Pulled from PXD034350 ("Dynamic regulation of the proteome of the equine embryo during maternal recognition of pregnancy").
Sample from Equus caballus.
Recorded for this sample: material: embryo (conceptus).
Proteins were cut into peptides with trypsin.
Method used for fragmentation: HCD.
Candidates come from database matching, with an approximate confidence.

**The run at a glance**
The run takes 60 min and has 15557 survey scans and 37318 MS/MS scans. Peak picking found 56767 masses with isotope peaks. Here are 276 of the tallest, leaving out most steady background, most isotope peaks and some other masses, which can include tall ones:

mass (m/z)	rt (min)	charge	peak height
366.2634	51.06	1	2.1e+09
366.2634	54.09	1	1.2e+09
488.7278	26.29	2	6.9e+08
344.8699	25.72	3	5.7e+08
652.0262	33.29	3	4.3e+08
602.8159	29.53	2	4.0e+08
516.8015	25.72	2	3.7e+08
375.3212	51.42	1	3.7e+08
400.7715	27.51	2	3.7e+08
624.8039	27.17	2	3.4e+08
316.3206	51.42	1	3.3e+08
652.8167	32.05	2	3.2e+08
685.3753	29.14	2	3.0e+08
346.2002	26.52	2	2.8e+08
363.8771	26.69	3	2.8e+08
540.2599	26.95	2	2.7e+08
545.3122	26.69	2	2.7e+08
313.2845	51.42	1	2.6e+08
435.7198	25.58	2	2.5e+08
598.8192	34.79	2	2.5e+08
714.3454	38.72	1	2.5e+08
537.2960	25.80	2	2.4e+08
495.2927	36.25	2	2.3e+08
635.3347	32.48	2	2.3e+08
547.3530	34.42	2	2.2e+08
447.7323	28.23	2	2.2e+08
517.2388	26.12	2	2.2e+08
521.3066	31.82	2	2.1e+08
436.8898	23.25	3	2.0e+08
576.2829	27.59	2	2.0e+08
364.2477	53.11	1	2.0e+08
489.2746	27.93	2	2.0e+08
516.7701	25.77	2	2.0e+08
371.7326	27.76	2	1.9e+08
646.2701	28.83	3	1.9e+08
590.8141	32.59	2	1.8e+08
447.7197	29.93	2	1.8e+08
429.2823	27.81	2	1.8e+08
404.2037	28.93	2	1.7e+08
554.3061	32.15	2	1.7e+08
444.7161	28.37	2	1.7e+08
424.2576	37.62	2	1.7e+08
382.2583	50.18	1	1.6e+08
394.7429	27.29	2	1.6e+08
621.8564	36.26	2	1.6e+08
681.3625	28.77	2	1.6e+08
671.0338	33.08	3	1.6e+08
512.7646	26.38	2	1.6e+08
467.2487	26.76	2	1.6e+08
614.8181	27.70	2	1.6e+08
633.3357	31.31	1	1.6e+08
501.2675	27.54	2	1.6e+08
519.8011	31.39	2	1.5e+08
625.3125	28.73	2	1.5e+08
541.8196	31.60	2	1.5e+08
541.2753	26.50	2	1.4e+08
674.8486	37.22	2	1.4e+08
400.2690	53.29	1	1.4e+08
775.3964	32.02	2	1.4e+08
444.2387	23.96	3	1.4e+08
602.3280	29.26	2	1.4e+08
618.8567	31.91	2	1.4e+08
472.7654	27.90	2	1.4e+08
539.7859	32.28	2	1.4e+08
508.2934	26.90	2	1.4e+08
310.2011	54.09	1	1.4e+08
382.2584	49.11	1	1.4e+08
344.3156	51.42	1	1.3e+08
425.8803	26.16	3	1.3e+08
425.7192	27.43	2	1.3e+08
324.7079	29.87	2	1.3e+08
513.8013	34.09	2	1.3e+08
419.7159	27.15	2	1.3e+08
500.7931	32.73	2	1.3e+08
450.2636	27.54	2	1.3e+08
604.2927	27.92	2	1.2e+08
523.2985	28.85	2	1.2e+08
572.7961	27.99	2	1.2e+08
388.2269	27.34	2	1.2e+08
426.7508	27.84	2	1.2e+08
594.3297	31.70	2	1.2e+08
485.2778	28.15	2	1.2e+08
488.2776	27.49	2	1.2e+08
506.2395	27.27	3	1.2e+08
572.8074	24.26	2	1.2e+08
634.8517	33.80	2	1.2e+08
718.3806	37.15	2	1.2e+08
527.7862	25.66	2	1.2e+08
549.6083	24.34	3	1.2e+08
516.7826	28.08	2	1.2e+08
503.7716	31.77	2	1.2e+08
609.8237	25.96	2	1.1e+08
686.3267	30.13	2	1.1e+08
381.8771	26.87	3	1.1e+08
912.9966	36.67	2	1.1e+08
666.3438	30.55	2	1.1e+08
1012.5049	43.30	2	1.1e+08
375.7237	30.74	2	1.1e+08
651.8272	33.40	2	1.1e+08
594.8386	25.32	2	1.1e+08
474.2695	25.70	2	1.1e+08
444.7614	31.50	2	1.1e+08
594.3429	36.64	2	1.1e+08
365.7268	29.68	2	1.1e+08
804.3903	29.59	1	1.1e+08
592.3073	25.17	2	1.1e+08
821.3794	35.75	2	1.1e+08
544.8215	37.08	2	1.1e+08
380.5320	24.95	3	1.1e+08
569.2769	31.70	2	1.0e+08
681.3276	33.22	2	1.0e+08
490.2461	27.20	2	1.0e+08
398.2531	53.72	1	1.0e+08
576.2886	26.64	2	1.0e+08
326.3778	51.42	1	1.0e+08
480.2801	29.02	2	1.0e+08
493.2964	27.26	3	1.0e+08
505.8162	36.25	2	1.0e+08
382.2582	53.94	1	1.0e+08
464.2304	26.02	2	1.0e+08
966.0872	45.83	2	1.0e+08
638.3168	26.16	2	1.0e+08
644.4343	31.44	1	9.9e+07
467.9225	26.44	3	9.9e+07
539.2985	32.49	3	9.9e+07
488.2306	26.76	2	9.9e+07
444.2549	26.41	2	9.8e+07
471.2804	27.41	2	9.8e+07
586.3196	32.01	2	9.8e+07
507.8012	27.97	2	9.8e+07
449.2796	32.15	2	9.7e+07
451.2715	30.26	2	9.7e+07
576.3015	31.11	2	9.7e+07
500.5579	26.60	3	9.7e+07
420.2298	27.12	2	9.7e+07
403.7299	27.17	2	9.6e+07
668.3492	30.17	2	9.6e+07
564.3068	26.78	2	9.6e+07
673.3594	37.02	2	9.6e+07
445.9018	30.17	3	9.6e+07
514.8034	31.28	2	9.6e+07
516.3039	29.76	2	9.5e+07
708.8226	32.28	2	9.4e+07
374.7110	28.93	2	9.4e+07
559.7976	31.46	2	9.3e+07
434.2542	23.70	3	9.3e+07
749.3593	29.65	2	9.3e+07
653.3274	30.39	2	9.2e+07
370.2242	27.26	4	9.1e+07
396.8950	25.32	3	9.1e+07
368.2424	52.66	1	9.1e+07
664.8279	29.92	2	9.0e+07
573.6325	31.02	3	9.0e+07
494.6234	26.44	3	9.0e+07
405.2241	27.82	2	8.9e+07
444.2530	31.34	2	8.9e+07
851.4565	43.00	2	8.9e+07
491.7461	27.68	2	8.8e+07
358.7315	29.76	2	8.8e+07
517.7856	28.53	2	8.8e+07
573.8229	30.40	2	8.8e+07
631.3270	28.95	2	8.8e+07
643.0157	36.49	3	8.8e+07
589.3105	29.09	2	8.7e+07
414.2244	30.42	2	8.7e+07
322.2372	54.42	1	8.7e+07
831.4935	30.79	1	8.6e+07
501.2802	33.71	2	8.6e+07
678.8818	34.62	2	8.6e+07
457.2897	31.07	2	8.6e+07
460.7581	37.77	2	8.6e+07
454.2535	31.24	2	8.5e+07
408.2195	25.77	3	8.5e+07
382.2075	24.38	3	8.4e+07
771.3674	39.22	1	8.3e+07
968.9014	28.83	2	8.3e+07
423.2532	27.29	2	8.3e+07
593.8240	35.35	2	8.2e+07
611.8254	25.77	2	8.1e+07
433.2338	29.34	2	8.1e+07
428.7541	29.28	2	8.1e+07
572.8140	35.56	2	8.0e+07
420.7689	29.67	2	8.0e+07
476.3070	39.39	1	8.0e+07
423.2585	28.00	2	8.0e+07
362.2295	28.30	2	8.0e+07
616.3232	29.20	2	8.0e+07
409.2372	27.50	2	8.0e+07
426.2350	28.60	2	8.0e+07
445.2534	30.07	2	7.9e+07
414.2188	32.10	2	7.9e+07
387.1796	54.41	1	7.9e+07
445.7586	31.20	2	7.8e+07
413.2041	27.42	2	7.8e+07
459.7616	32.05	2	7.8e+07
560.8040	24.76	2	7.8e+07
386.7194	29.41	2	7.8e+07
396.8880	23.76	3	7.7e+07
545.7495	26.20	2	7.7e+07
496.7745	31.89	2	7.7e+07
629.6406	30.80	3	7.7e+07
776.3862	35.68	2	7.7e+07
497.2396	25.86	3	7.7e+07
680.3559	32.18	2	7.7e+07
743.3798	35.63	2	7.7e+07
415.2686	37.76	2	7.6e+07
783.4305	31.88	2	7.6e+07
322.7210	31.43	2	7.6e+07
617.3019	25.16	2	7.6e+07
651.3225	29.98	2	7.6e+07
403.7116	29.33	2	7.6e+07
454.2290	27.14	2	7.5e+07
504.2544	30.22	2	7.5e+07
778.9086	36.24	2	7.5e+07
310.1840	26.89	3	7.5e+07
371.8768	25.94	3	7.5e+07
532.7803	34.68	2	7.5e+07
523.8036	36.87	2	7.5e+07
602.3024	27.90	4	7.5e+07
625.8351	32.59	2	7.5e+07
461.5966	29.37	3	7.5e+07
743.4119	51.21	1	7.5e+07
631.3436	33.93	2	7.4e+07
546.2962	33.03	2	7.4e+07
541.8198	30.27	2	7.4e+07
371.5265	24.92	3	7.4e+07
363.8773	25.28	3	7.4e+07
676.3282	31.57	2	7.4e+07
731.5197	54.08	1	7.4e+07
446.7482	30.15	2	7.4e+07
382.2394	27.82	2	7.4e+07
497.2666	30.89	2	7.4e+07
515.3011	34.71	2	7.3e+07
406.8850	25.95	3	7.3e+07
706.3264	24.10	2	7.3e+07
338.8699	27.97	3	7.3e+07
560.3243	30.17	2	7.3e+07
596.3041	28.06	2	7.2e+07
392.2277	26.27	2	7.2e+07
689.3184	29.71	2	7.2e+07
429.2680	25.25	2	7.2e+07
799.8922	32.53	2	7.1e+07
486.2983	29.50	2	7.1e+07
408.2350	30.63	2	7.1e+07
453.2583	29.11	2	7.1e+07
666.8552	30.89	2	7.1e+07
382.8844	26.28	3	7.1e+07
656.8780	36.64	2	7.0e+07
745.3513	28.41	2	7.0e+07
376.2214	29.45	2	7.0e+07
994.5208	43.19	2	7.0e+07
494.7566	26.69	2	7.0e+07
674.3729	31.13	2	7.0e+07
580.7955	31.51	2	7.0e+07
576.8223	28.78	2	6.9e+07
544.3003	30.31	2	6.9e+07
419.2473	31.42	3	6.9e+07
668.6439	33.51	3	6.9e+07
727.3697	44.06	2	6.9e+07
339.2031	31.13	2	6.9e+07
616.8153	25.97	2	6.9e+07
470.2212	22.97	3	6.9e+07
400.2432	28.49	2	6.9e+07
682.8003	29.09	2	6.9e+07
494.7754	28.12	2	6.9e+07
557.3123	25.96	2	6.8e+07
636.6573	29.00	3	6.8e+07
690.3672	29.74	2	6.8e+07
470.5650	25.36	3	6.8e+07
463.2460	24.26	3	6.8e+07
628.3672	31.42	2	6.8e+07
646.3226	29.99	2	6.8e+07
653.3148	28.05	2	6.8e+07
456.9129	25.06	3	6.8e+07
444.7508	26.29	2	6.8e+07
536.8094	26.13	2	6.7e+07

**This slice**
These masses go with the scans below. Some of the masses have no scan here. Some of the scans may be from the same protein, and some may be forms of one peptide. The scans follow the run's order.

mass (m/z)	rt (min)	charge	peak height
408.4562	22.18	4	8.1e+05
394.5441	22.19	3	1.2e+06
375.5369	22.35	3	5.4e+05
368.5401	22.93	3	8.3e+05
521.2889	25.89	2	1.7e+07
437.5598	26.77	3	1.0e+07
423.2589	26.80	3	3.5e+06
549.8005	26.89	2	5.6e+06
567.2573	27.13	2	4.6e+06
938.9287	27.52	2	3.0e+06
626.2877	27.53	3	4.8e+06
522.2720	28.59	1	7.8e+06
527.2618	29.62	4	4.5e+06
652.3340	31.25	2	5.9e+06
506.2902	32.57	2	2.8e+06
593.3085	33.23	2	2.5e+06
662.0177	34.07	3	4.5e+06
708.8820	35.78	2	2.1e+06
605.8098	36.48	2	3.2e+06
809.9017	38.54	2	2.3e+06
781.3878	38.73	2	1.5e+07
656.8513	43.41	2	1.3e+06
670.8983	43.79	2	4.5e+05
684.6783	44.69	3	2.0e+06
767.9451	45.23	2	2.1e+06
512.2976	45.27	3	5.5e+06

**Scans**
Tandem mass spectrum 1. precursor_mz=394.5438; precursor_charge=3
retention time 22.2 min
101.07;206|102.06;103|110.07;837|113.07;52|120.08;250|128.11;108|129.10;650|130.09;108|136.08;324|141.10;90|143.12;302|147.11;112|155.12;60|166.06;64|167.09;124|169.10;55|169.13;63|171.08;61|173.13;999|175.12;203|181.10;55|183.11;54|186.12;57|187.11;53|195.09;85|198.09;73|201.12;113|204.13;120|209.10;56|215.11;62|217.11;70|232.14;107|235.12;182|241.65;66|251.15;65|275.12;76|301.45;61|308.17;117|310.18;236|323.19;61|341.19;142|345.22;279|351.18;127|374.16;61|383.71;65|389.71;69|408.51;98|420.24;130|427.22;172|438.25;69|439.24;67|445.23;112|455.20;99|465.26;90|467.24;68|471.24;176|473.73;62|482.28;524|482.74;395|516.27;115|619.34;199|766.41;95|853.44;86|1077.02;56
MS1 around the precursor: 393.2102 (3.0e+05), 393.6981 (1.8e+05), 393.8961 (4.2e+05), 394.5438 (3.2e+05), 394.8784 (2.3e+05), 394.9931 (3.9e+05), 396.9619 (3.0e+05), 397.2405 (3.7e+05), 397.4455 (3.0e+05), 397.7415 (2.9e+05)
Candidate sequences: {"TVQSFHH[+57.0215]LR": "speculative, 30%"}
Assigned peaks:
Q immonium: 101.07
H immonium: 110.07
F immonium: 120.08
a2: 173.13
y1: 175.12
b2-H2O: 183.11
b2: 201.12
y3²⁺: 241.65
int(H[+57.0215]L): 308.17
y4²⁺: 310.18
y5²⁺: 383.71
y6²⁺: 427.22
y3-NH3: 465.26
y3: 482.28
y7-NH3²⁺: 482.74
y4: 619.34
y5: 766.41
y6: 853.44

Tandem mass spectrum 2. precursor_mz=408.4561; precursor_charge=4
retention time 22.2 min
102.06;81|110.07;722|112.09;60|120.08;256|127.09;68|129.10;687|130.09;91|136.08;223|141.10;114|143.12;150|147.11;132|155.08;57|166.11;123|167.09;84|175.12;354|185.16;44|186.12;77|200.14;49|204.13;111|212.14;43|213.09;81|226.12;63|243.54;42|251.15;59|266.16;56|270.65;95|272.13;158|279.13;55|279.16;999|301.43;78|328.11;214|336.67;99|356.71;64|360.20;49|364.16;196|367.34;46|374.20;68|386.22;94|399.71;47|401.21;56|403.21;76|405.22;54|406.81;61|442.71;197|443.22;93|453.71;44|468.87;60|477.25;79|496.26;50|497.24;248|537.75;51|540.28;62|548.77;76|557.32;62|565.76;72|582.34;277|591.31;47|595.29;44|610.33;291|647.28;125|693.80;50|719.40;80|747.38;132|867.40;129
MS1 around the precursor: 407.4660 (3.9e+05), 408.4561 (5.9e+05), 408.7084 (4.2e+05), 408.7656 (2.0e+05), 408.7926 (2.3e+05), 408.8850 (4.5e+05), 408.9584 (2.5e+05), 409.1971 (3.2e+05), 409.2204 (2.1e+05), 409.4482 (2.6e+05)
Candidate sequences: {"RDPQLHPDDPERR": "firm, 99%"}
Assigned peaks:
E immonium: 102.06
H immonium: 110.07
R-NH3 immonium: 112.09
y2²⁺: 166.11
y1: 175.12
int(DP): 213.09
int(PQ): 226.12
int(LH): 251.15
y4-NH3²⁺: 270.65
b2: 272.13
y4²⁺: 279.16
int(PDD): 328.11
y5²⁺: 336.67
b6²⁺: 374.20
y7²⁺: 442.71
b4: 497.24
b9²⁺: 537.75
y4-NH3: 540.28
y4: 557.32
a5: 582.34
b5: 610.33
b6: 747.38
y7-NH3: 867.40

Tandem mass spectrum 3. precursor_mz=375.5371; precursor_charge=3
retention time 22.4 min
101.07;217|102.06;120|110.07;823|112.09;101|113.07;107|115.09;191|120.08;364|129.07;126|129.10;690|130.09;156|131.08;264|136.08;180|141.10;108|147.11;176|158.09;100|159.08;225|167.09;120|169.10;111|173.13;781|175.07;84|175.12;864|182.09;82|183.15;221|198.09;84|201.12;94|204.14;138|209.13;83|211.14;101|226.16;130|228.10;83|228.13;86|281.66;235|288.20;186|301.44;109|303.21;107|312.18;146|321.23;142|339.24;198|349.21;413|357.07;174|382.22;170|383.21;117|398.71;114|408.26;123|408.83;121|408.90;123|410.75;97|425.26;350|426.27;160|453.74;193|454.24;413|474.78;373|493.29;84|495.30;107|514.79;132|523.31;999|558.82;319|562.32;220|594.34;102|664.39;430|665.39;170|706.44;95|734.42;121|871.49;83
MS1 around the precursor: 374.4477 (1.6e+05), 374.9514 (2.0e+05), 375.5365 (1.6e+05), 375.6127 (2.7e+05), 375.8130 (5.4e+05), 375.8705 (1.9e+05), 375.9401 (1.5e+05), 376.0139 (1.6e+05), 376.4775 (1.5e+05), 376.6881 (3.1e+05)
Candidate sequences: {"TVQSFHHLR": "firm, 99%"}
Assigned peaks:
Q immonium: 101.07
H immonium: 110.07
R-NH3 immonium: 112.09
F immonium: 120.08
y1-NH3: 158.09
a2: 173.13
y1: 175.12
b2: 201.12
y4²⁺: 281.66
y2: 288.20
y6²⁺: 398.71
y3: 425.26
y7-H2O²⁺: 453.74
y7-NH3²⁺: 454.24
y4: 562.32

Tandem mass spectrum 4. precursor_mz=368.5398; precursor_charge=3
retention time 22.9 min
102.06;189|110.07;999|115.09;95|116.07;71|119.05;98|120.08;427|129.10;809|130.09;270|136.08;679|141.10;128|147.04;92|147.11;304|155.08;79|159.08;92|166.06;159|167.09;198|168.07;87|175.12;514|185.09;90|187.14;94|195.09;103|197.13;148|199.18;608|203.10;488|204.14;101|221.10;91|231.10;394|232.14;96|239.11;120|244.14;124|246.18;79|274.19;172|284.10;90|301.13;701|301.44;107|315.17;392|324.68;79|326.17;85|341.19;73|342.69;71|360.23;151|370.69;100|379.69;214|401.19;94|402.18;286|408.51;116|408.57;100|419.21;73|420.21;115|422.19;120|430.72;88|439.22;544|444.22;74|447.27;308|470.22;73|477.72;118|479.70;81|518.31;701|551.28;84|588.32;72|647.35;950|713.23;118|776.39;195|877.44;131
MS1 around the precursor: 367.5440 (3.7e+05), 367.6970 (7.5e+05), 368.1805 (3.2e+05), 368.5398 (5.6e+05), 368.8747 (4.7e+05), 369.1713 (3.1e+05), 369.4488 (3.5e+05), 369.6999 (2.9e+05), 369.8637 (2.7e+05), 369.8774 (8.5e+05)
Candidate sequences: {"LITEEASK[+57.0215]R": "fair, 75%"}
Assigned peaks:
E immonium: 102.06
y1: 175.12
a2: 199.18
y5-H2O²⁺: 315.17
y2: 360.23
y6-H2O²⁺: 379.69
y7²⁺: 439.22
y3: 447.27
y4: 518.31
y5: 647.35
y6: 776.39
y7: 877.44

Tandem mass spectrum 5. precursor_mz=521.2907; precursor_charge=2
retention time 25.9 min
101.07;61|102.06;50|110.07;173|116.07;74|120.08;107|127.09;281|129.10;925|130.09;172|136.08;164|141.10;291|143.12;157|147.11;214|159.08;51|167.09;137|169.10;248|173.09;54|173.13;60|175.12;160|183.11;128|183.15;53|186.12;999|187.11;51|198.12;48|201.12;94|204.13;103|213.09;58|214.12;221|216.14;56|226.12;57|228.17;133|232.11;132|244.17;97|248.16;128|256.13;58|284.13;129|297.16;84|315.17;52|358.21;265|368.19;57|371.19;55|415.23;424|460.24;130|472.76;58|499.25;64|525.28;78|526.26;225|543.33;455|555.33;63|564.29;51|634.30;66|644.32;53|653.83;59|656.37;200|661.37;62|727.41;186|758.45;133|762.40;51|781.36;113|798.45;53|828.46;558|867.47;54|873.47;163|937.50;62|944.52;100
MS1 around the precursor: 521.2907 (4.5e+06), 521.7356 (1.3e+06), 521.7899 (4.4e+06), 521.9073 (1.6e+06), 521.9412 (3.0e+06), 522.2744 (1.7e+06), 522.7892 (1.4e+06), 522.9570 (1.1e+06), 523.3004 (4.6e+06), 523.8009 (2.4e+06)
Candidate sequences: {"NVTAIQGPGGK": "firm, 99%"}
Assigned peaks:
Q immonium: 101.07
y1-H2O: 129.10
y1-NH3: 130.09
y1: 147.11
a2: 186.12
y2-NH3: 187.11
y2: 204.13
b2: 214.12
b3-H2O: 297.16
b3: 315.17
y4: 358.21
b4-H2O: 368.19
y5: 415.23
y6-NH3: 526.26
y7: 656.37
y8: 727.41
y9: 828.46

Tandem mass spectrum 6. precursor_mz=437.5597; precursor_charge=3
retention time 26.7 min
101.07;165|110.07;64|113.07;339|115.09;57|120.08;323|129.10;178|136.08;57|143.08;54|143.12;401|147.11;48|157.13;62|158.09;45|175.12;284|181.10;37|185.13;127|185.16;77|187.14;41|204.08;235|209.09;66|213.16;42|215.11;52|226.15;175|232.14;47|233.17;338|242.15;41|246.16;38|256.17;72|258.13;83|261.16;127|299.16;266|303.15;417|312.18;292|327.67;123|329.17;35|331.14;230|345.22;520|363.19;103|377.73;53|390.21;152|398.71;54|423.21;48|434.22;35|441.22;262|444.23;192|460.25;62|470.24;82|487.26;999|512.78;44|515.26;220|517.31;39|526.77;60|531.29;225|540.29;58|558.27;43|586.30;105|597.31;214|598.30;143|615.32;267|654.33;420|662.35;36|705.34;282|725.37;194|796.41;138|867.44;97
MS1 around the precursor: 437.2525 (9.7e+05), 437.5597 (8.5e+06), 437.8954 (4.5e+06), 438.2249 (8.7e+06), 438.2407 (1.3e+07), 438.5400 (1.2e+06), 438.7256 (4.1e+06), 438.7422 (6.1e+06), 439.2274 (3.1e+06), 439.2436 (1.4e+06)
Candidate sequences: {"SVQAGNPGGPGPGGR at M+3": "fair, 65%"}
Assigned peaks:
Q immonium: 101.07
y1-NH3: 158.09
y1: 175.12
y2-NH3: 215.11
y2: 232.14
y7²⁺: 299.16
y8²⁺: 327.67
y6: 540.29
y7: 597.31
precursor²⁺: 654.33

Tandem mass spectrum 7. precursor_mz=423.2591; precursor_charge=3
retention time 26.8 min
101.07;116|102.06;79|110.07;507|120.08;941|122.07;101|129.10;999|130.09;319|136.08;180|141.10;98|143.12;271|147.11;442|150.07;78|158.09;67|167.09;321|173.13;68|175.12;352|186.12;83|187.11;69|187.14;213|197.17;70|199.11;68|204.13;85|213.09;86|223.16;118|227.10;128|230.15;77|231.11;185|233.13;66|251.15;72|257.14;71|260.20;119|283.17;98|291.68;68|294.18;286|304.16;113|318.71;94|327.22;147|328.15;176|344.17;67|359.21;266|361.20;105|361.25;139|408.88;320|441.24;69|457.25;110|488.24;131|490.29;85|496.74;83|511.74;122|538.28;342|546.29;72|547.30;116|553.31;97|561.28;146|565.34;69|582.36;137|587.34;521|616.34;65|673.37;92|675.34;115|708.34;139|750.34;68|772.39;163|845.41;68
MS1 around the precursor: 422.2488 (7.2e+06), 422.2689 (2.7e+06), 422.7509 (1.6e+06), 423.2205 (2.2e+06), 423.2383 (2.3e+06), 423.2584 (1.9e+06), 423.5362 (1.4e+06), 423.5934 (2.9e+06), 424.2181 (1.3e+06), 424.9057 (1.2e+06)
Candidate sequences: {"KKLPDVPETLK": "firm, 99%"}
Assigned peaks:
E immonium: 102.06
b2²⁺: 129.10
y1-NH3: 130.09
y1: 147.11
y2: 260.20
b5-NH3²⁺: 283.17
b5²⁺: 291.68
y5²⁺: 294.18
int(PET): 328.15
y3: 361.25
y8-NH3²⁺: 441.24
y4: 490.29
b5-NH3: 565.34
b5: 582.36
y5: 587.34

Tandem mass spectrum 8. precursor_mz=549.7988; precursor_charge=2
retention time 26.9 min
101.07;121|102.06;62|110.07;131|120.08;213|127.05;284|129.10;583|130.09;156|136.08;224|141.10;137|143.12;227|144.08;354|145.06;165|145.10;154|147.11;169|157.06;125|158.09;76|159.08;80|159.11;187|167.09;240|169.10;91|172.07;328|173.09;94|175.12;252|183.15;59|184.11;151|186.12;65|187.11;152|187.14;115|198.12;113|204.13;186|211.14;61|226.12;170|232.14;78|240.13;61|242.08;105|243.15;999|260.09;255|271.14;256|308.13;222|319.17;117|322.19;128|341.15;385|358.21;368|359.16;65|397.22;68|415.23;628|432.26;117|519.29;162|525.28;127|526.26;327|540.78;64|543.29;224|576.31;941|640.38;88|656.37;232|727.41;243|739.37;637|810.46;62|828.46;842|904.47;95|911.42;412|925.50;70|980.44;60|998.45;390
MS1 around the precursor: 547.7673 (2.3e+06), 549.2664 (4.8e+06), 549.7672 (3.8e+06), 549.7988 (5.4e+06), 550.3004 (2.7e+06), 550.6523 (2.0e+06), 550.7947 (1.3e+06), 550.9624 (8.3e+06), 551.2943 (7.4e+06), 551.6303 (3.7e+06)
Compared with scan 5, the neutral mass is about 57.02 Da heavier. Recurring here: that scan's y1, y2, y4, y5, y7, y8 and y9. Moved by the same mass: that scan's b2 to 271.14.
Candidate sequences: {"[+57.0215]-NVTAIQGPGGK": "good, 85%"}
Assigned peaks:
Q immonium: 101.07
y1-H2O: 129.10
y1-NH3: 130.09
a1: 144.08
y1: 147.11
b1: 172.07
y2-H2O: 186.12
y2-NH3: 187.11
y2: 204.13
a2: 243.15
b2: 271.14
y4: 358.21
y5: 415.23
y6-NH3: 526.26
y6: 543.29
y7: 656.37
y8: 727.41
y9: 828.46

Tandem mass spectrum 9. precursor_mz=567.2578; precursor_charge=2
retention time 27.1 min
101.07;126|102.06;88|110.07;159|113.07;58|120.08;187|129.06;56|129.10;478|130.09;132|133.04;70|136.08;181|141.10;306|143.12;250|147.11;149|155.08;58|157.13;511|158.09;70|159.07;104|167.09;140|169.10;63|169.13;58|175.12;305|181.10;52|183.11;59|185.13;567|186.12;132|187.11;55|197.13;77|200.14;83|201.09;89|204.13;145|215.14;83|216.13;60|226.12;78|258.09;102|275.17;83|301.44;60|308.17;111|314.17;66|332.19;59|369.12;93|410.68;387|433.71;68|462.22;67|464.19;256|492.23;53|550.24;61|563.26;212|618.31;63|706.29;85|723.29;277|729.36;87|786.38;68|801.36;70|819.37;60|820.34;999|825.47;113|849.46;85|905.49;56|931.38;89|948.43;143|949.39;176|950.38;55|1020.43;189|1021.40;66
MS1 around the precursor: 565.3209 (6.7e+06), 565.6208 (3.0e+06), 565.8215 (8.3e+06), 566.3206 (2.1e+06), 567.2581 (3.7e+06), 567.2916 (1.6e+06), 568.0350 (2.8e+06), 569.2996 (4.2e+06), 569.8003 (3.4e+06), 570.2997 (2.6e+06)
Candidate sequences: {"IAEPC[+57.0215]VC[+57.0215]ER": "firm, 99%"}
Assigned peaks:
E immonium: 102.06
C(cam) immonium: 133.04
a2: 157.13
y1-NH3: 158.09
y1: 175.12
b2: 185.13
int(AE): 201.09
int(PC[+57.0215]): 258.09
b3: 314.17
y6²⁺: 410.68
y3: 464.19
y4: 563.26
y5: 723.29
y6: 820.34
y7-H2O: 931.38
y7: 949.39
y8: 1020.43

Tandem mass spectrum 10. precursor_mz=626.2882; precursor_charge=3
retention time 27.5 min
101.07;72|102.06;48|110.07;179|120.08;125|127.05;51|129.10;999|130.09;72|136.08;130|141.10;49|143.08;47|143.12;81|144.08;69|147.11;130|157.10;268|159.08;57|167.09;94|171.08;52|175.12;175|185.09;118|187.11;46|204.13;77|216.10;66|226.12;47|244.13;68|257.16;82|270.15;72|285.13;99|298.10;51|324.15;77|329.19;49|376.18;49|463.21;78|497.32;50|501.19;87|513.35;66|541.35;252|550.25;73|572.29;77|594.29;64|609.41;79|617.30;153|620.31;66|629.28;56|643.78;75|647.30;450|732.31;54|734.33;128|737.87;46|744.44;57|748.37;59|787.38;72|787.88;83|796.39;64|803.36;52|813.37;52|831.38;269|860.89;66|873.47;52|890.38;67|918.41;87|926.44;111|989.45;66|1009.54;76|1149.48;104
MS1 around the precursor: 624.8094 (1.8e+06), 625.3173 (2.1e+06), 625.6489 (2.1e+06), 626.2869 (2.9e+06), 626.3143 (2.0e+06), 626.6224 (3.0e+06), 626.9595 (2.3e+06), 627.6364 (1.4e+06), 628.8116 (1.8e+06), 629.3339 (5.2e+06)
Candidate sequences: {"GVSTVFHC[+57.0215]ASPSPSSNDK": "firm, 99%"}
Assigned peaks:
H immonium: 110.07
F immonium: 120.08
a2: 129.10
y1-NH3: 130.09
y1: 147.11
b2: 157.10
int(AS): 159.08
int(SP): 185.09
int(VS): 187.11
b3-H2O: 226.12
b3: 244.13
int(HC[+57.0215]): 298.10
y6²⁺: 324.15
y3: 376.18
y4: 463.21
int(PSSND): 501.19
y5: 550.25
y6-H2O: 629.28
y12²⁺: 643.78
y6: 647.30
y7: 734.33
y8-H2O: 813.37
y8: 831.38
y16²⁺: 860.89
y9: 918.41
y10: 989.45
y11: 1149.48

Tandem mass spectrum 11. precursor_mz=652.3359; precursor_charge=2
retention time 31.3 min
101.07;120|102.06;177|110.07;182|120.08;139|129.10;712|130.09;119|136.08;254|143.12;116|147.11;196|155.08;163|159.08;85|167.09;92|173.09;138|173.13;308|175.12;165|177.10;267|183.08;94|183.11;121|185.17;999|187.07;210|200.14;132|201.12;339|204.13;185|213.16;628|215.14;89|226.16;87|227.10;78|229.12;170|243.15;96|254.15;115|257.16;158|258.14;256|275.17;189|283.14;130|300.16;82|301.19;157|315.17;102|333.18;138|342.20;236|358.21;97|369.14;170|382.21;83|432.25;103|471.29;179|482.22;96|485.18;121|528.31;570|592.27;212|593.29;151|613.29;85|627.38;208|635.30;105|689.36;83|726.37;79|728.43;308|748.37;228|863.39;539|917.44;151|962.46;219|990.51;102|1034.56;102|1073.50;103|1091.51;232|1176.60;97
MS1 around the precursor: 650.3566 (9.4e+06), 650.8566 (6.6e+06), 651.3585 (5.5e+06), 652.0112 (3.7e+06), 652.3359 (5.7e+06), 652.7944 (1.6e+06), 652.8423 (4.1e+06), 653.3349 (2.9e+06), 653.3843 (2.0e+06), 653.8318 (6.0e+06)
Candidate sequences: {"IVEVN[+0.9840]GVC[+57.0215]VEGK": "firm, 99%"}
Assigned peaks:
E immonium: 102.06
y1-H2O: 129.10
y1-NH3: 130.09
y1: 147.11
a2: 185.17
y2: 204.13
b2: 213.16
y3-H2O: 315.17
y3: 333.18
b3: 342.20
y4: 432.25
y5: 592.27
y7: 748.37
y8: 863.39
y9: 962.46
y10-H2O: 1073.50
y10: 1091.51

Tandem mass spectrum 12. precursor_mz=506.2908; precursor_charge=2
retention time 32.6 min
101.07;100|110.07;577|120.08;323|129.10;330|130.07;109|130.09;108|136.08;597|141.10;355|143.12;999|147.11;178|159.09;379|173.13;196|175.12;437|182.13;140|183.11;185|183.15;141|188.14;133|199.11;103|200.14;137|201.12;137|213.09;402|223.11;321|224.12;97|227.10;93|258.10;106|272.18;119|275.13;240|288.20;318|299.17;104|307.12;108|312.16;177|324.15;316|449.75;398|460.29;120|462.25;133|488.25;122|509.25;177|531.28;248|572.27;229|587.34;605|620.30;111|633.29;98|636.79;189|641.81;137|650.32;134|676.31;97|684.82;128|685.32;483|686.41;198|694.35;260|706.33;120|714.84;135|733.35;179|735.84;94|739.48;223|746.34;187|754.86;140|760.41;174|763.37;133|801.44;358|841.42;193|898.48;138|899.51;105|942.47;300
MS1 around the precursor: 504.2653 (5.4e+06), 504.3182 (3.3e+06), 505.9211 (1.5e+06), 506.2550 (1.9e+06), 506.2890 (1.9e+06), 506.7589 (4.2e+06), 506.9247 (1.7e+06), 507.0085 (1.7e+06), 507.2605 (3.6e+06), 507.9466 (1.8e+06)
Candidate sequences: {"LPDVPETLK": "good, 90%"}
Assigned peaks:
y1-H2O: 129.10
y1-NH3: 130.09
y1: 147.11
a2: 183.15
y8²⁺: 449.75
y5: 587.34
y6: 686.41
y7: 801.44
y8: 898.48

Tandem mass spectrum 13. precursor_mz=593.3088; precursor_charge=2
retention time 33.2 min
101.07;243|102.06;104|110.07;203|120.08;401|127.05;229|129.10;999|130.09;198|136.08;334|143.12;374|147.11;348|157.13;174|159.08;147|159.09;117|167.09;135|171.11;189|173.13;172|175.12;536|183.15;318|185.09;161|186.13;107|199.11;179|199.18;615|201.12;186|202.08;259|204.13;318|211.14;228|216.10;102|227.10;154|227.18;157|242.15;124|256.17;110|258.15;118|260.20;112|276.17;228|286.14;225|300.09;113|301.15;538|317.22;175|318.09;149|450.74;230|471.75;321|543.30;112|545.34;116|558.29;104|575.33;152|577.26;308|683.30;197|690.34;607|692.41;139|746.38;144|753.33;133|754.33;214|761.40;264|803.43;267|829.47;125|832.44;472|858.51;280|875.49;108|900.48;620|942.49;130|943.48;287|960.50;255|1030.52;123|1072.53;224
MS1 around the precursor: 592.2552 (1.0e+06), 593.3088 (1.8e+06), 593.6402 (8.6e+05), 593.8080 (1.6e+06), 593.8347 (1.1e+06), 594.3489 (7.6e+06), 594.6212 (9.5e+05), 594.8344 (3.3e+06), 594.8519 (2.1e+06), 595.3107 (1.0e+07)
Candidate sequences: {"IGDPLLED[+57.0215]TR": "tentative, 40%", "IGDPLLE[+57.0215]DTR": "speculative, 35%"}
Assigned peaks for the first candidate:
E immonium: 102.06
a2: 143.12
b2: 171.11
y1: 175.12
a3: 258.15
y2: 276.17
b3: 286.14
y7²⁺: 450.74
y4: 577.26
y5: 690.34
y6: 803.43
y7: 900.48
y9: 1072.53

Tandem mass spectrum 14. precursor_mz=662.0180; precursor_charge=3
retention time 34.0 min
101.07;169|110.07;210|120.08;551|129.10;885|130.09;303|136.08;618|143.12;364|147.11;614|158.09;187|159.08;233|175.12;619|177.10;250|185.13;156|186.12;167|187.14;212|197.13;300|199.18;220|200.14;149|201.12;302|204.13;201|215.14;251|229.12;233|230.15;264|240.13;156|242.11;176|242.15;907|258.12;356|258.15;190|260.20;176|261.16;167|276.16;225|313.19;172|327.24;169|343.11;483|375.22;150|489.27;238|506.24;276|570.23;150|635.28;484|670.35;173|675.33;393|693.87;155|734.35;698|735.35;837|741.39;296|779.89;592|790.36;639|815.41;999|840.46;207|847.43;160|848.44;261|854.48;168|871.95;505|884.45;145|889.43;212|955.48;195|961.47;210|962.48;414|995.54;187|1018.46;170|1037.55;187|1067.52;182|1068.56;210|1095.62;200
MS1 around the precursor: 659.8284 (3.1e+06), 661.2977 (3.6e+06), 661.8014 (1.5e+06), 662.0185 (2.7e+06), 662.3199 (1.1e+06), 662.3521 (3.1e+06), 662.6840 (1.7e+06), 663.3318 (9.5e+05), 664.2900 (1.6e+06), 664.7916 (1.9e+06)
Candidate sequences: {"AGLLAGDRLVEVN[+0.9840]GENVEK": "firm, 99%"}
Assigned peaks:
a2: 101.07
y1-H2O: 129.10
y1-NH3: 130.09
y1: 147.11
b3: 242.15
y2-H2O: 258.15
y2: 276.16
y3: 375.22
y4: 489.27
y6: 675.33
y12²⁺: 693.87
y14²⁺: 779.89
y7: 790.36
y15²⁺: 815.41
y16²⁺: 871.95
y8: 889.43
b11: 1095.62

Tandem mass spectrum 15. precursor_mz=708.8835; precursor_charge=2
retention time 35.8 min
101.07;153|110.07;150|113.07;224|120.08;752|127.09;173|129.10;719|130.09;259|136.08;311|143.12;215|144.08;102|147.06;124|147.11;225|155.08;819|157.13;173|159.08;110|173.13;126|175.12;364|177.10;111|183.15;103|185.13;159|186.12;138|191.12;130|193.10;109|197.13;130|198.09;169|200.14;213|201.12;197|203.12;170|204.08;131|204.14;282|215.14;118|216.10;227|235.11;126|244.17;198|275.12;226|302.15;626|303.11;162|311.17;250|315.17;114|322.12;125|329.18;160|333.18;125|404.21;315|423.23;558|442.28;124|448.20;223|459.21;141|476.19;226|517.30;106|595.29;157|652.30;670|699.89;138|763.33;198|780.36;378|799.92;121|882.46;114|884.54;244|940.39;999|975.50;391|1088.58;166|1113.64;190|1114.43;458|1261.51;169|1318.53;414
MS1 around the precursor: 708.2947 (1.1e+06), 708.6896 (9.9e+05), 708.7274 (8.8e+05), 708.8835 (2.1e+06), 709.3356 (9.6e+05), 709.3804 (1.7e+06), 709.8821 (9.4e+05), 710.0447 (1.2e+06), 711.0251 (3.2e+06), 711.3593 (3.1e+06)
Candidate sequences: {"QSIISEELIAEGK": "firm, 99%"}
Assigned peaks:
a1: 101.07
y1-H2O: 129.10
y1-NH3: 130.09
y1: 147.11
y2-H2O: 186.12
b2-H2O: 198.09
y2: 204.14
b2: 216.10
b3-H2O: 311.17
y3-H2O: 315.17
b3: 329.18
y3: 333.18
y4: 404.21
y5: 517.30
b8-H2O: 882.46
y9: 975.50
y10: 1088.58

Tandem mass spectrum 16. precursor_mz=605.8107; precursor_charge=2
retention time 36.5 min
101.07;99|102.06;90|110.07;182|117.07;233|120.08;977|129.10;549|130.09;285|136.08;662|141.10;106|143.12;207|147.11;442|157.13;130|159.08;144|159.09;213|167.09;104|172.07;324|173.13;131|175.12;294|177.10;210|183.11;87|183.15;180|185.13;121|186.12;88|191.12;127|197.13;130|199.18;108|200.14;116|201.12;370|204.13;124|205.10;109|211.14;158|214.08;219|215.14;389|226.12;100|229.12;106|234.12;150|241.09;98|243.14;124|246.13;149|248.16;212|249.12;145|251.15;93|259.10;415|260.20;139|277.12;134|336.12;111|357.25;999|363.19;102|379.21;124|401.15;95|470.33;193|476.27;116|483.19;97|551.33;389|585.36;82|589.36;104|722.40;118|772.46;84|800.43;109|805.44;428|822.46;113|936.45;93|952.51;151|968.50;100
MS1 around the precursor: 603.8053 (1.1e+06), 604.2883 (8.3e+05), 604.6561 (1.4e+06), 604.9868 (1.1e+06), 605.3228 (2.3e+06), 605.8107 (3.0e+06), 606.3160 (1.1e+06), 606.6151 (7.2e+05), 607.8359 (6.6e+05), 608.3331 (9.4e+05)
Candidate sequences: {"ELYSEILDTK": "good, 90%"}
Assigned peaks:
a1: 102.06
y1-H2O: 129.10
y1-NH3: 130.09
Y immonium: 136.08
y1: 147.11
a2: 215.14
b2: 243.14
y2: 248.16
y3: 363.19
y4: 476.27
y5: 589.36
y7: 805.44
y8: 968.50

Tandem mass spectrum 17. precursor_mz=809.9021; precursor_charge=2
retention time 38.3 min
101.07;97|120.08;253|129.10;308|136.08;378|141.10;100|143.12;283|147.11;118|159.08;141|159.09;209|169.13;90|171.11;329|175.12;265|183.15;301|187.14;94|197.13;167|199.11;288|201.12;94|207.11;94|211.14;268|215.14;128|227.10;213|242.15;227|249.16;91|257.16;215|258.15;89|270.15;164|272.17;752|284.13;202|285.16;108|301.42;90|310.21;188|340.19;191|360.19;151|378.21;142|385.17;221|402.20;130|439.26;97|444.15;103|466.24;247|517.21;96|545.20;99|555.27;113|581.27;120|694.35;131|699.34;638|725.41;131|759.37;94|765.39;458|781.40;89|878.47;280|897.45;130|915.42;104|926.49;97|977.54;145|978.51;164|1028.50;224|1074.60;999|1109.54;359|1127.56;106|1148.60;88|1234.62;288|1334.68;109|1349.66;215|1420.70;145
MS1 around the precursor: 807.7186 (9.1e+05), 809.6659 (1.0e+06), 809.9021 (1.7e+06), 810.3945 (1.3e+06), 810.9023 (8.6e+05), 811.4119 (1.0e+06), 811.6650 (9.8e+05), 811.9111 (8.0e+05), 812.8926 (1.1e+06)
Candidate sequences: {"TPADC[+57.0215]PVIAID[+57.0215]SFR": "speculative, 30%"}
Assigned peaks:
F immonium: 120.08
a2: 171.11
y1: 175.12
b2: 199.11
a3: 242.15
b3: 270.15
int(PAD): 284.13
int(PVI): 310.21
b4: 385.17
int(PADC[+57.0215]): 444.15
a5: 517.21
b5: 545.20
y4: 581.27
y5: 694.35
y13²⁺: 759.37
y6: 765.39
y7: 878.47
y8: 977.54
y9: 1074.60
y10: 1234.62
y11: 1349.66

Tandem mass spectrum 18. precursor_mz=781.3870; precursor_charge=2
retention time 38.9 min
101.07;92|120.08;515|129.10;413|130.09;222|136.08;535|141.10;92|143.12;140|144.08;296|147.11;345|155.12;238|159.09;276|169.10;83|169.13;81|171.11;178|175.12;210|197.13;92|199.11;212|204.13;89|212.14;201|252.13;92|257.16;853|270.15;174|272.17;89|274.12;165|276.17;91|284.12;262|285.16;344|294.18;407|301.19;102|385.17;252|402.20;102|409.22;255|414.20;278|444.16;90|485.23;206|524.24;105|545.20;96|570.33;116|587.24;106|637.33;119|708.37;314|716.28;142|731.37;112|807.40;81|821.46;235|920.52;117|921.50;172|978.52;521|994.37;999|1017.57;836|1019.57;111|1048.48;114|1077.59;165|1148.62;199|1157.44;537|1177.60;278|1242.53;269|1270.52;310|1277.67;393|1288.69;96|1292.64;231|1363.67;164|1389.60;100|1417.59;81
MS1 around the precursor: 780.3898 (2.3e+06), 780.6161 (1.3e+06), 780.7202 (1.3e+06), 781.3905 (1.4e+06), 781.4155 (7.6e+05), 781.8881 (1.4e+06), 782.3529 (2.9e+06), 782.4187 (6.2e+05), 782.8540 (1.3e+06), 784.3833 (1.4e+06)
Candidate sequences: {"TPADC[+57.0215]PVIAIDSFR": "firm, 99%"}
Assigned peaks:
F immonium: 120.08
a2: 171.11
y1: 175.12
b2: 199.11
b3-H2O: 252.13
b3: 270.15
int(PAD): 284.12
b4: 385.17
y3: 409.22
int(PADC[+57.0215]): 444.16
y4: 524.24
b5: 545.20
y5: 637.33
y6: 708.37
y7: 821.46
y8: 920.52
y9: 1017.57
y10: 1177.60
y11: 1292.64
y12: 1363.67

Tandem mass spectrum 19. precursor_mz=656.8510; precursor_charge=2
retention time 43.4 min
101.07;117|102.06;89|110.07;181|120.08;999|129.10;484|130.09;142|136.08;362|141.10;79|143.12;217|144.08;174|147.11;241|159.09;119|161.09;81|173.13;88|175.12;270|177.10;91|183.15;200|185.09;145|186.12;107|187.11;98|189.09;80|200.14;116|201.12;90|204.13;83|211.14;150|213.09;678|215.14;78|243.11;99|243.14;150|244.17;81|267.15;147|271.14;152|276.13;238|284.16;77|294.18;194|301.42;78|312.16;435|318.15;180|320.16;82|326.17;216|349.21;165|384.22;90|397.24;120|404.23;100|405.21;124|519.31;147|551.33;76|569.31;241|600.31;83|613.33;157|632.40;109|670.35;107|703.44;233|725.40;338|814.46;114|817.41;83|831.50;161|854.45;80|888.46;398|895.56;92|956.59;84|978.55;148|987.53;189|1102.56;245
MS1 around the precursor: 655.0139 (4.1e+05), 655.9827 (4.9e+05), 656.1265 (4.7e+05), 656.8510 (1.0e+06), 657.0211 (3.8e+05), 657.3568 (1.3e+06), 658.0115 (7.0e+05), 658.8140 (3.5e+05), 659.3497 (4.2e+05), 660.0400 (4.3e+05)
Candidate sequences: {"LPDVYGVFQFK": "firm, 99%"}
Assigned peaks:
Q immonium: 101.07
F immonium: 120.08
y1-H2O: 129.10
y1-NH3: 130.09
Y immonium: 136.08
y1: 147.11
a2: 183.15
b2: 211.14
y2: 294.18
int(PDV): 312.16
int(VYG): 320.16
b3: 326.17
y3-H2O: 404.23
y3-NH3: 405.21
y4: 569.31
y10²⁺: 600.31
y6: 725.40
y7: 888.46
y8: 987.53
y9: 1102.56
Apparently also in the isolation window: TSFFQALGITTK (2+), giving b2 189.09, y3 349.21, y5 519.31, y6 632.40, y7 703.44

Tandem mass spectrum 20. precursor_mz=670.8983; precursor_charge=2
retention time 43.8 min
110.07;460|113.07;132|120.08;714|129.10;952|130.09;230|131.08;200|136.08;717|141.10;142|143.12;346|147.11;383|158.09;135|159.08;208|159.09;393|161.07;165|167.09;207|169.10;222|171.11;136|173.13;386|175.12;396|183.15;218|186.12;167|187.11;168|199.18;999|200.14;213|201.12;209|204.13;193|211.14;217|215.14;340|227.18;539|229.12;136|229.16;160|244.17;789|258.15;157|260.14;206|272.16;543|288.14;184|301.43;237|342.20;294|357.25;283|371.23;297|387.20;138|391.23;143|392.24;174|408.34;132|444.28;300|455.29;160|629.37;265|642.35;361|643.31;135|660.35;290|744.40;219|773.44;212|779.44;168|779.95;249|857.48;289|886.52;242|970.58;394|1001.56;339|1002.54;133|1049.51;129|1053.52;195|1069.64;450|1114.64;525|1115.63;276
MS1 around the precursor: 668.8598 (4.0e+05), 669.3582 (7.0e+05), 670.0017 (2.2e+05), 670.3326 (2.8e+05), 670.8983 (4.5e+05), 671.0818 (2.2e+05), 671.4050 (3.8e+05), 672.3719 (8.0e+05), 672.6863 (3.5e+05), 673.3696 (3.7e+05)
Candidate sequences: {"[+57.0215]-TLVLLDNLNLR": "fair, 75%"}
Assigned peaks:
a1: 131.08
y1-NH3: 158.09
b1: 159.08
y1: 175.12
a2: 244.17
b2: 272.16
int(LLD): 342.20
b3: 371.23
y5: 629.37
y6: 744.40
y7: 857.48
y8: 970.58
y9: 1069.64

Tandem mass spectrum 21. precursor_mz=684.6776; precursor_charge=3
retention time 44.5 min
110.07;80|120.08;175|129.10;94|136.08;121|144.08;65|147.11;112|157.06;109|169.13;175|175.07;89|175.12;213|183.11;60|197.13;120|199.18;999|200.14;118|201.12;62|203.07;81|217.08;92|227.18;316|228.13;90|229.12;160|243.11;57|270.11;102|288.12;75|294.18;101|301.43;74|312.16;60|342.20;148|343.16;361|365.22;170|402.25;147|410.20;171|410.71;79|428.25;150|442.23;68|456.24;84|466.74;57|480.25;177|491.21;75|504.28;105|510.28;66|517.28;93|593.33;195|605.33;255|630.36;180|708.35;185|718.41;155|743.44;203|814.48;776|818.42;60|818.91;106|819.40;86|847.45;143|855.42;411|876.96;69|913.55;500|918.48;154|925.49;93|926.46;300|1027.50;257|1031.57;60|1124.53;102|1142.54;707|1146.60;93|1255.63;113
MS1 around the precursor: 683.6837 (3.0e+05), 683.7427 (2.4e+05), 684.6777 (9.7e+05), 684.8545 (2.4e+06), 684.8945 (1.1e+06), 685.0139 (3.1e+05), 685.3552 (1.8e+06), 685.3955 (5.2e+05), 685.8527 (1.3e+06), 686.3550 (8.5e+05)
Candidate sequences: {"SDPVQELHDLAEITTLDR": "firm, 99%"}
Assigned peaks:
H immonium: 110.07
a2: 175.07
y1: 175.12
b2: 203.07
y4: 504.28
y5: 605.33
y6: 718.41
y14-H2O²⁺: 818.42
y14-NH3²⁺: 818.91
y7: 847.45
y15²⁺: 876.96
y8: 918.48
y16²⁺: 925.49
y9: 1031.57
y10: 1146.60
Apparently also in the isolation window: LLDTAFDLDAFK (2+), giving y1 147.11, b2 227.18, y2 294.18, b3 342.20, y3 365.22, y4 480.25, y5 593.33, y6 708.35, y7 855.42, y8 926.46, y10 1142.54

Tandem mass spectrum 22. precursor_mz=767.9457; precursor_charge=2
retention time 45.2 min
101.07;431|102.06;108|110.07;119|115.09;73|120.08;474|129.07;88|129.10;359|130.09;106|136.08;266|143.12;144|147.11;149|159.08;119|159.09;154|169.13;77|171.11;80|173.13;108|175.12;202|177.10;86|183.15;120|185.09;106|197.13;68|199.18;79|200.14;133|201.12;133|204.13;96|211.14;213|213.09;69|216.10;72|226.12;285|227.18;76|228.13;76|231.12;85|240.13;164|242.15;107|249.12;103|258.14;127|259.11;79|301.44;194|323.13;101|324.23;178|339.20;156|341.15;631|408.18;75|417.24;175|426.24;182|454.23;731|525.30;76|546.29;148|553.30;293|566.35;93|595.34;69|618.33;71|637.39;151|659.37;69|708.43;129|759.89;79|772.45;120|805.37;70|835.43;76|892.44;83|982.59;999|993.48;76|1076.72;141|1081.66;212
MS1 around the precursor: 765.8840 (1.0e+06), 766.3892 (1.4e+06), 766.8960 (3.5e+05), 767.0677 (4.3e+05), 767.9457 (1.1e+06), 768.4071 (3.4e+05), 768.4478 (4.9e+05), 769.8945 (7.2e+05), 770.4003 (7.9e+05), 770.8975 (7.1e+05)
Candidate sequences: {"DPQLVPILIEAAQK": "firm, 99%"}
Assigned peaks:
Q immonium: 101.07
E immonium: 102.06
y1-H2O: 129.10
y1-NH3: 130.09
y1: 147.11
a2: 185.09
b2: 213.09
y2-NH3: 258.14
b3-H2O: 323.13
int(PIL): 324.23
int(PQL): 339.20
b3: 341.15
y4: 417.24
a4: 426.24
b4: 454.23
a5: 525.30
y5: 546.29
b5: 553.30
int(PILIEA): 637.39
y6: 659.37
y7: 772.45
y9: 982.59
y10: 1081.66

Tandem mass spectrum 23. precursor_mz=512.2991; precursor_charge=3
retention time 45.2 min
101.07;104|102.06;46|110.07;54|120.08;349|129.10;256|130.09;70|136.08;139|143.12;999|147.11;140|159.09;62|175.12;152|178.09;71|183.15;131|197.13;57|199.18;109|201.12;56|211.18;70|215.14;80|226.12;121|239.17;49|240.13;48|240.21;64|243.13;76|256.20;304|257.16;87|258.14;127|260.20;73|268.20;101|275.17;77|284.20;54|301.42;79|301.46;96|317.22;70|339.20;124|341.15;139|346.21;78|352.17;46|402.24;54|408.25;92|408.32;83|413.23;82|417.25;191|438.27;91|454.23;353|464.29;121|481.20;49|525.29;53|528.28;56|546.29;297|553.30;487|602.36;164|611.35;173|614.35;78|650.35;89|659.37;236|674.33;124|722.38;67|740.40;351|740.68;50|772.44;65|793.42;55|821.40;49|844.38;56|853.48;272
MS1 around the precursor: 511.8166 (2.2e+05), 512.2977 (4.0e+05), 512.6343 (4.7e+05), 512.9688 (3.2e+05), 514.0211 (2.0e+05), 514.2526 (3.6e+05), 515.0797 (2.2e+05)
The same neutral mass as scan 22, in a different charge state and at about the same time. Recurring here: scan 22's b3, b4, b5, y1, y4, y5 and y6.
Candidate sequences: {"DPQLVPILIEAAQK": "firm, 99%"}
Assigned peaks:
Q immonium: 101.07
E immonium: 102.06
y1-H2O: 129.10
y1-NH3: 130.09
y1: 147.11
y2-H2O: 257.16
y2-NH3: 258.14
y2: 275.17
int(PQL): 339.20
b3: 341.15
y3: 346.21
y4: 417.25
int(PQLV): 438.27
b4: 454.23
y5-H2O: 528.28
y5: 546.29
b5: 553.30
b6: 650.35
y6: 659.37

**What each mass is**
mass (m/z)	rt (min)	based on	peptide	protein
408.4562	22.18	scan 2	RDPQLHPDDPERR	MRPL28
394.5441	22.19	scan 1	TVQSFHH[+57.0215]LR (only a guess)	NSDHL, if the peptide is right
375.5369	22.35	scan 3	TVQSFHHLR	NSDHL
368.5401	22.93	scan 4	LITEEASK[+57.0215]R (uncertain)	IDH3A, if the peptide is right
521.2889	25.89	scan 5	NVTAIQGPGGK	IDH3A
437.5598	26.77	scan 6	SVQAGNPGGPGPGGR at M+3 (uncertain)	FUBP1, if the peptide is right
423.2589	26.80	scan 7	KKLPDVPETLK	RPL7
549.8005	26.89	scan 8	[+57.0215]-NVTAIQGPGGK	IDH3A
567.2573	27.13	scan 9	IAEPC[+57.0215]VC[+57.0215]ER	MCM4
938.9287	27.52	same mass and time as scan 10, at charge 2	GVSTVFHC[+57.0215]ASPSPSSNDK	NSDHL
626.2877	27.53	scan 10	GVSTVFHC[+57.0215]ASPSPSSNDK	NSDHL
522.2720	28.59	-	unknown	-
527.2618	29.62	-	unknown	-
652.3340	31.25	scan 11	IVEVN[+0.9840]GVC[+57.0215]VEGK	NHERF1
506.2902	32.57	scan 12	LPDVPETLK	RPL7
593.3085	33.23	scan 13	IGDPLLED[+57.0215]TR (only a guess)	4-trimethylaminobutyraldehyde dehydrogenase (A0A9L0S1T3), if the peptide is right
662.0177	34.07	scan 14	AGLLAGDRLVEVN[+0.9840]GENVEK	NHERF1
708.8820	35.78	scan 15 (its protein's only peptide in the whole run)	QSIISEELIAEGK	NUDT5 (rests on one peptide)
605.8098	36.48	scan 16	ELYSEILDTK	MRPL28
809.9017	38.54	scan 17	TPADC[+57.0215]PVIAID[+57.0215]SFR (only a guess)	ERP44, if the peptide is right
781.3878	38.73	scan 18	TPADC[+57.0215]PVIAIDSFR	ERP44
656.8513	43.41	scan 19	LPDVYGVFQFK	DDOST
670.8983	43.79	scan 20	[+57.0215]-TLVLLDNLNLR (uncertain)	DDOST, if the peptide is right
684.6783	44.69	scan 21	SDPVQELHDLAEITTLDR	ERP44
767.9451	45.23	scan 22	DPQLVPILIEAAQK	NSDHL
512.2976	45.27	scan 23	DPQLVPILIEAAQK	NSDHL

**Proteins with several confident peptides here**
- Scans 2 and 16: 2 peptides of Large ribosomal subunit protein bL28m (MRPL28, F6VU75). These scans cover residues 113-122 and 172-184 of its 258 residues.
- Scans 3, 10, 22 and 23: 3 peptides of Sterol-4-alpha-carboxylate 3-dehydrogenase, decarboxylating (NSDHL, F6V9H5). These scans cover residues 97-114, 208-221 and 362-370 of its 373 residues. Scan 1 may belong here too.
- Scans 7 and 12: 2 peptides of Large ribosomal subunit protein uL30 (RPL7, A0A3Q2IA43). These scans cover residues 22-32 of its 261 residues.
- Scans 11 and 14: 2 peptides of Na(+)/H(+) exchange regulatory cofactor NHE-RF (NHERF1, F7C1X7). These scans cover residues 51-69 and 227-238 of its 386 residues.
- Scans 18 and 21: 2 peptides of Endoplasmic reticulum resident protein 44 (ERP44, A0A9L0SY49). These scans cover residues 150-167 and 323-336 of its 415 residues. Scan 17 may belong here too.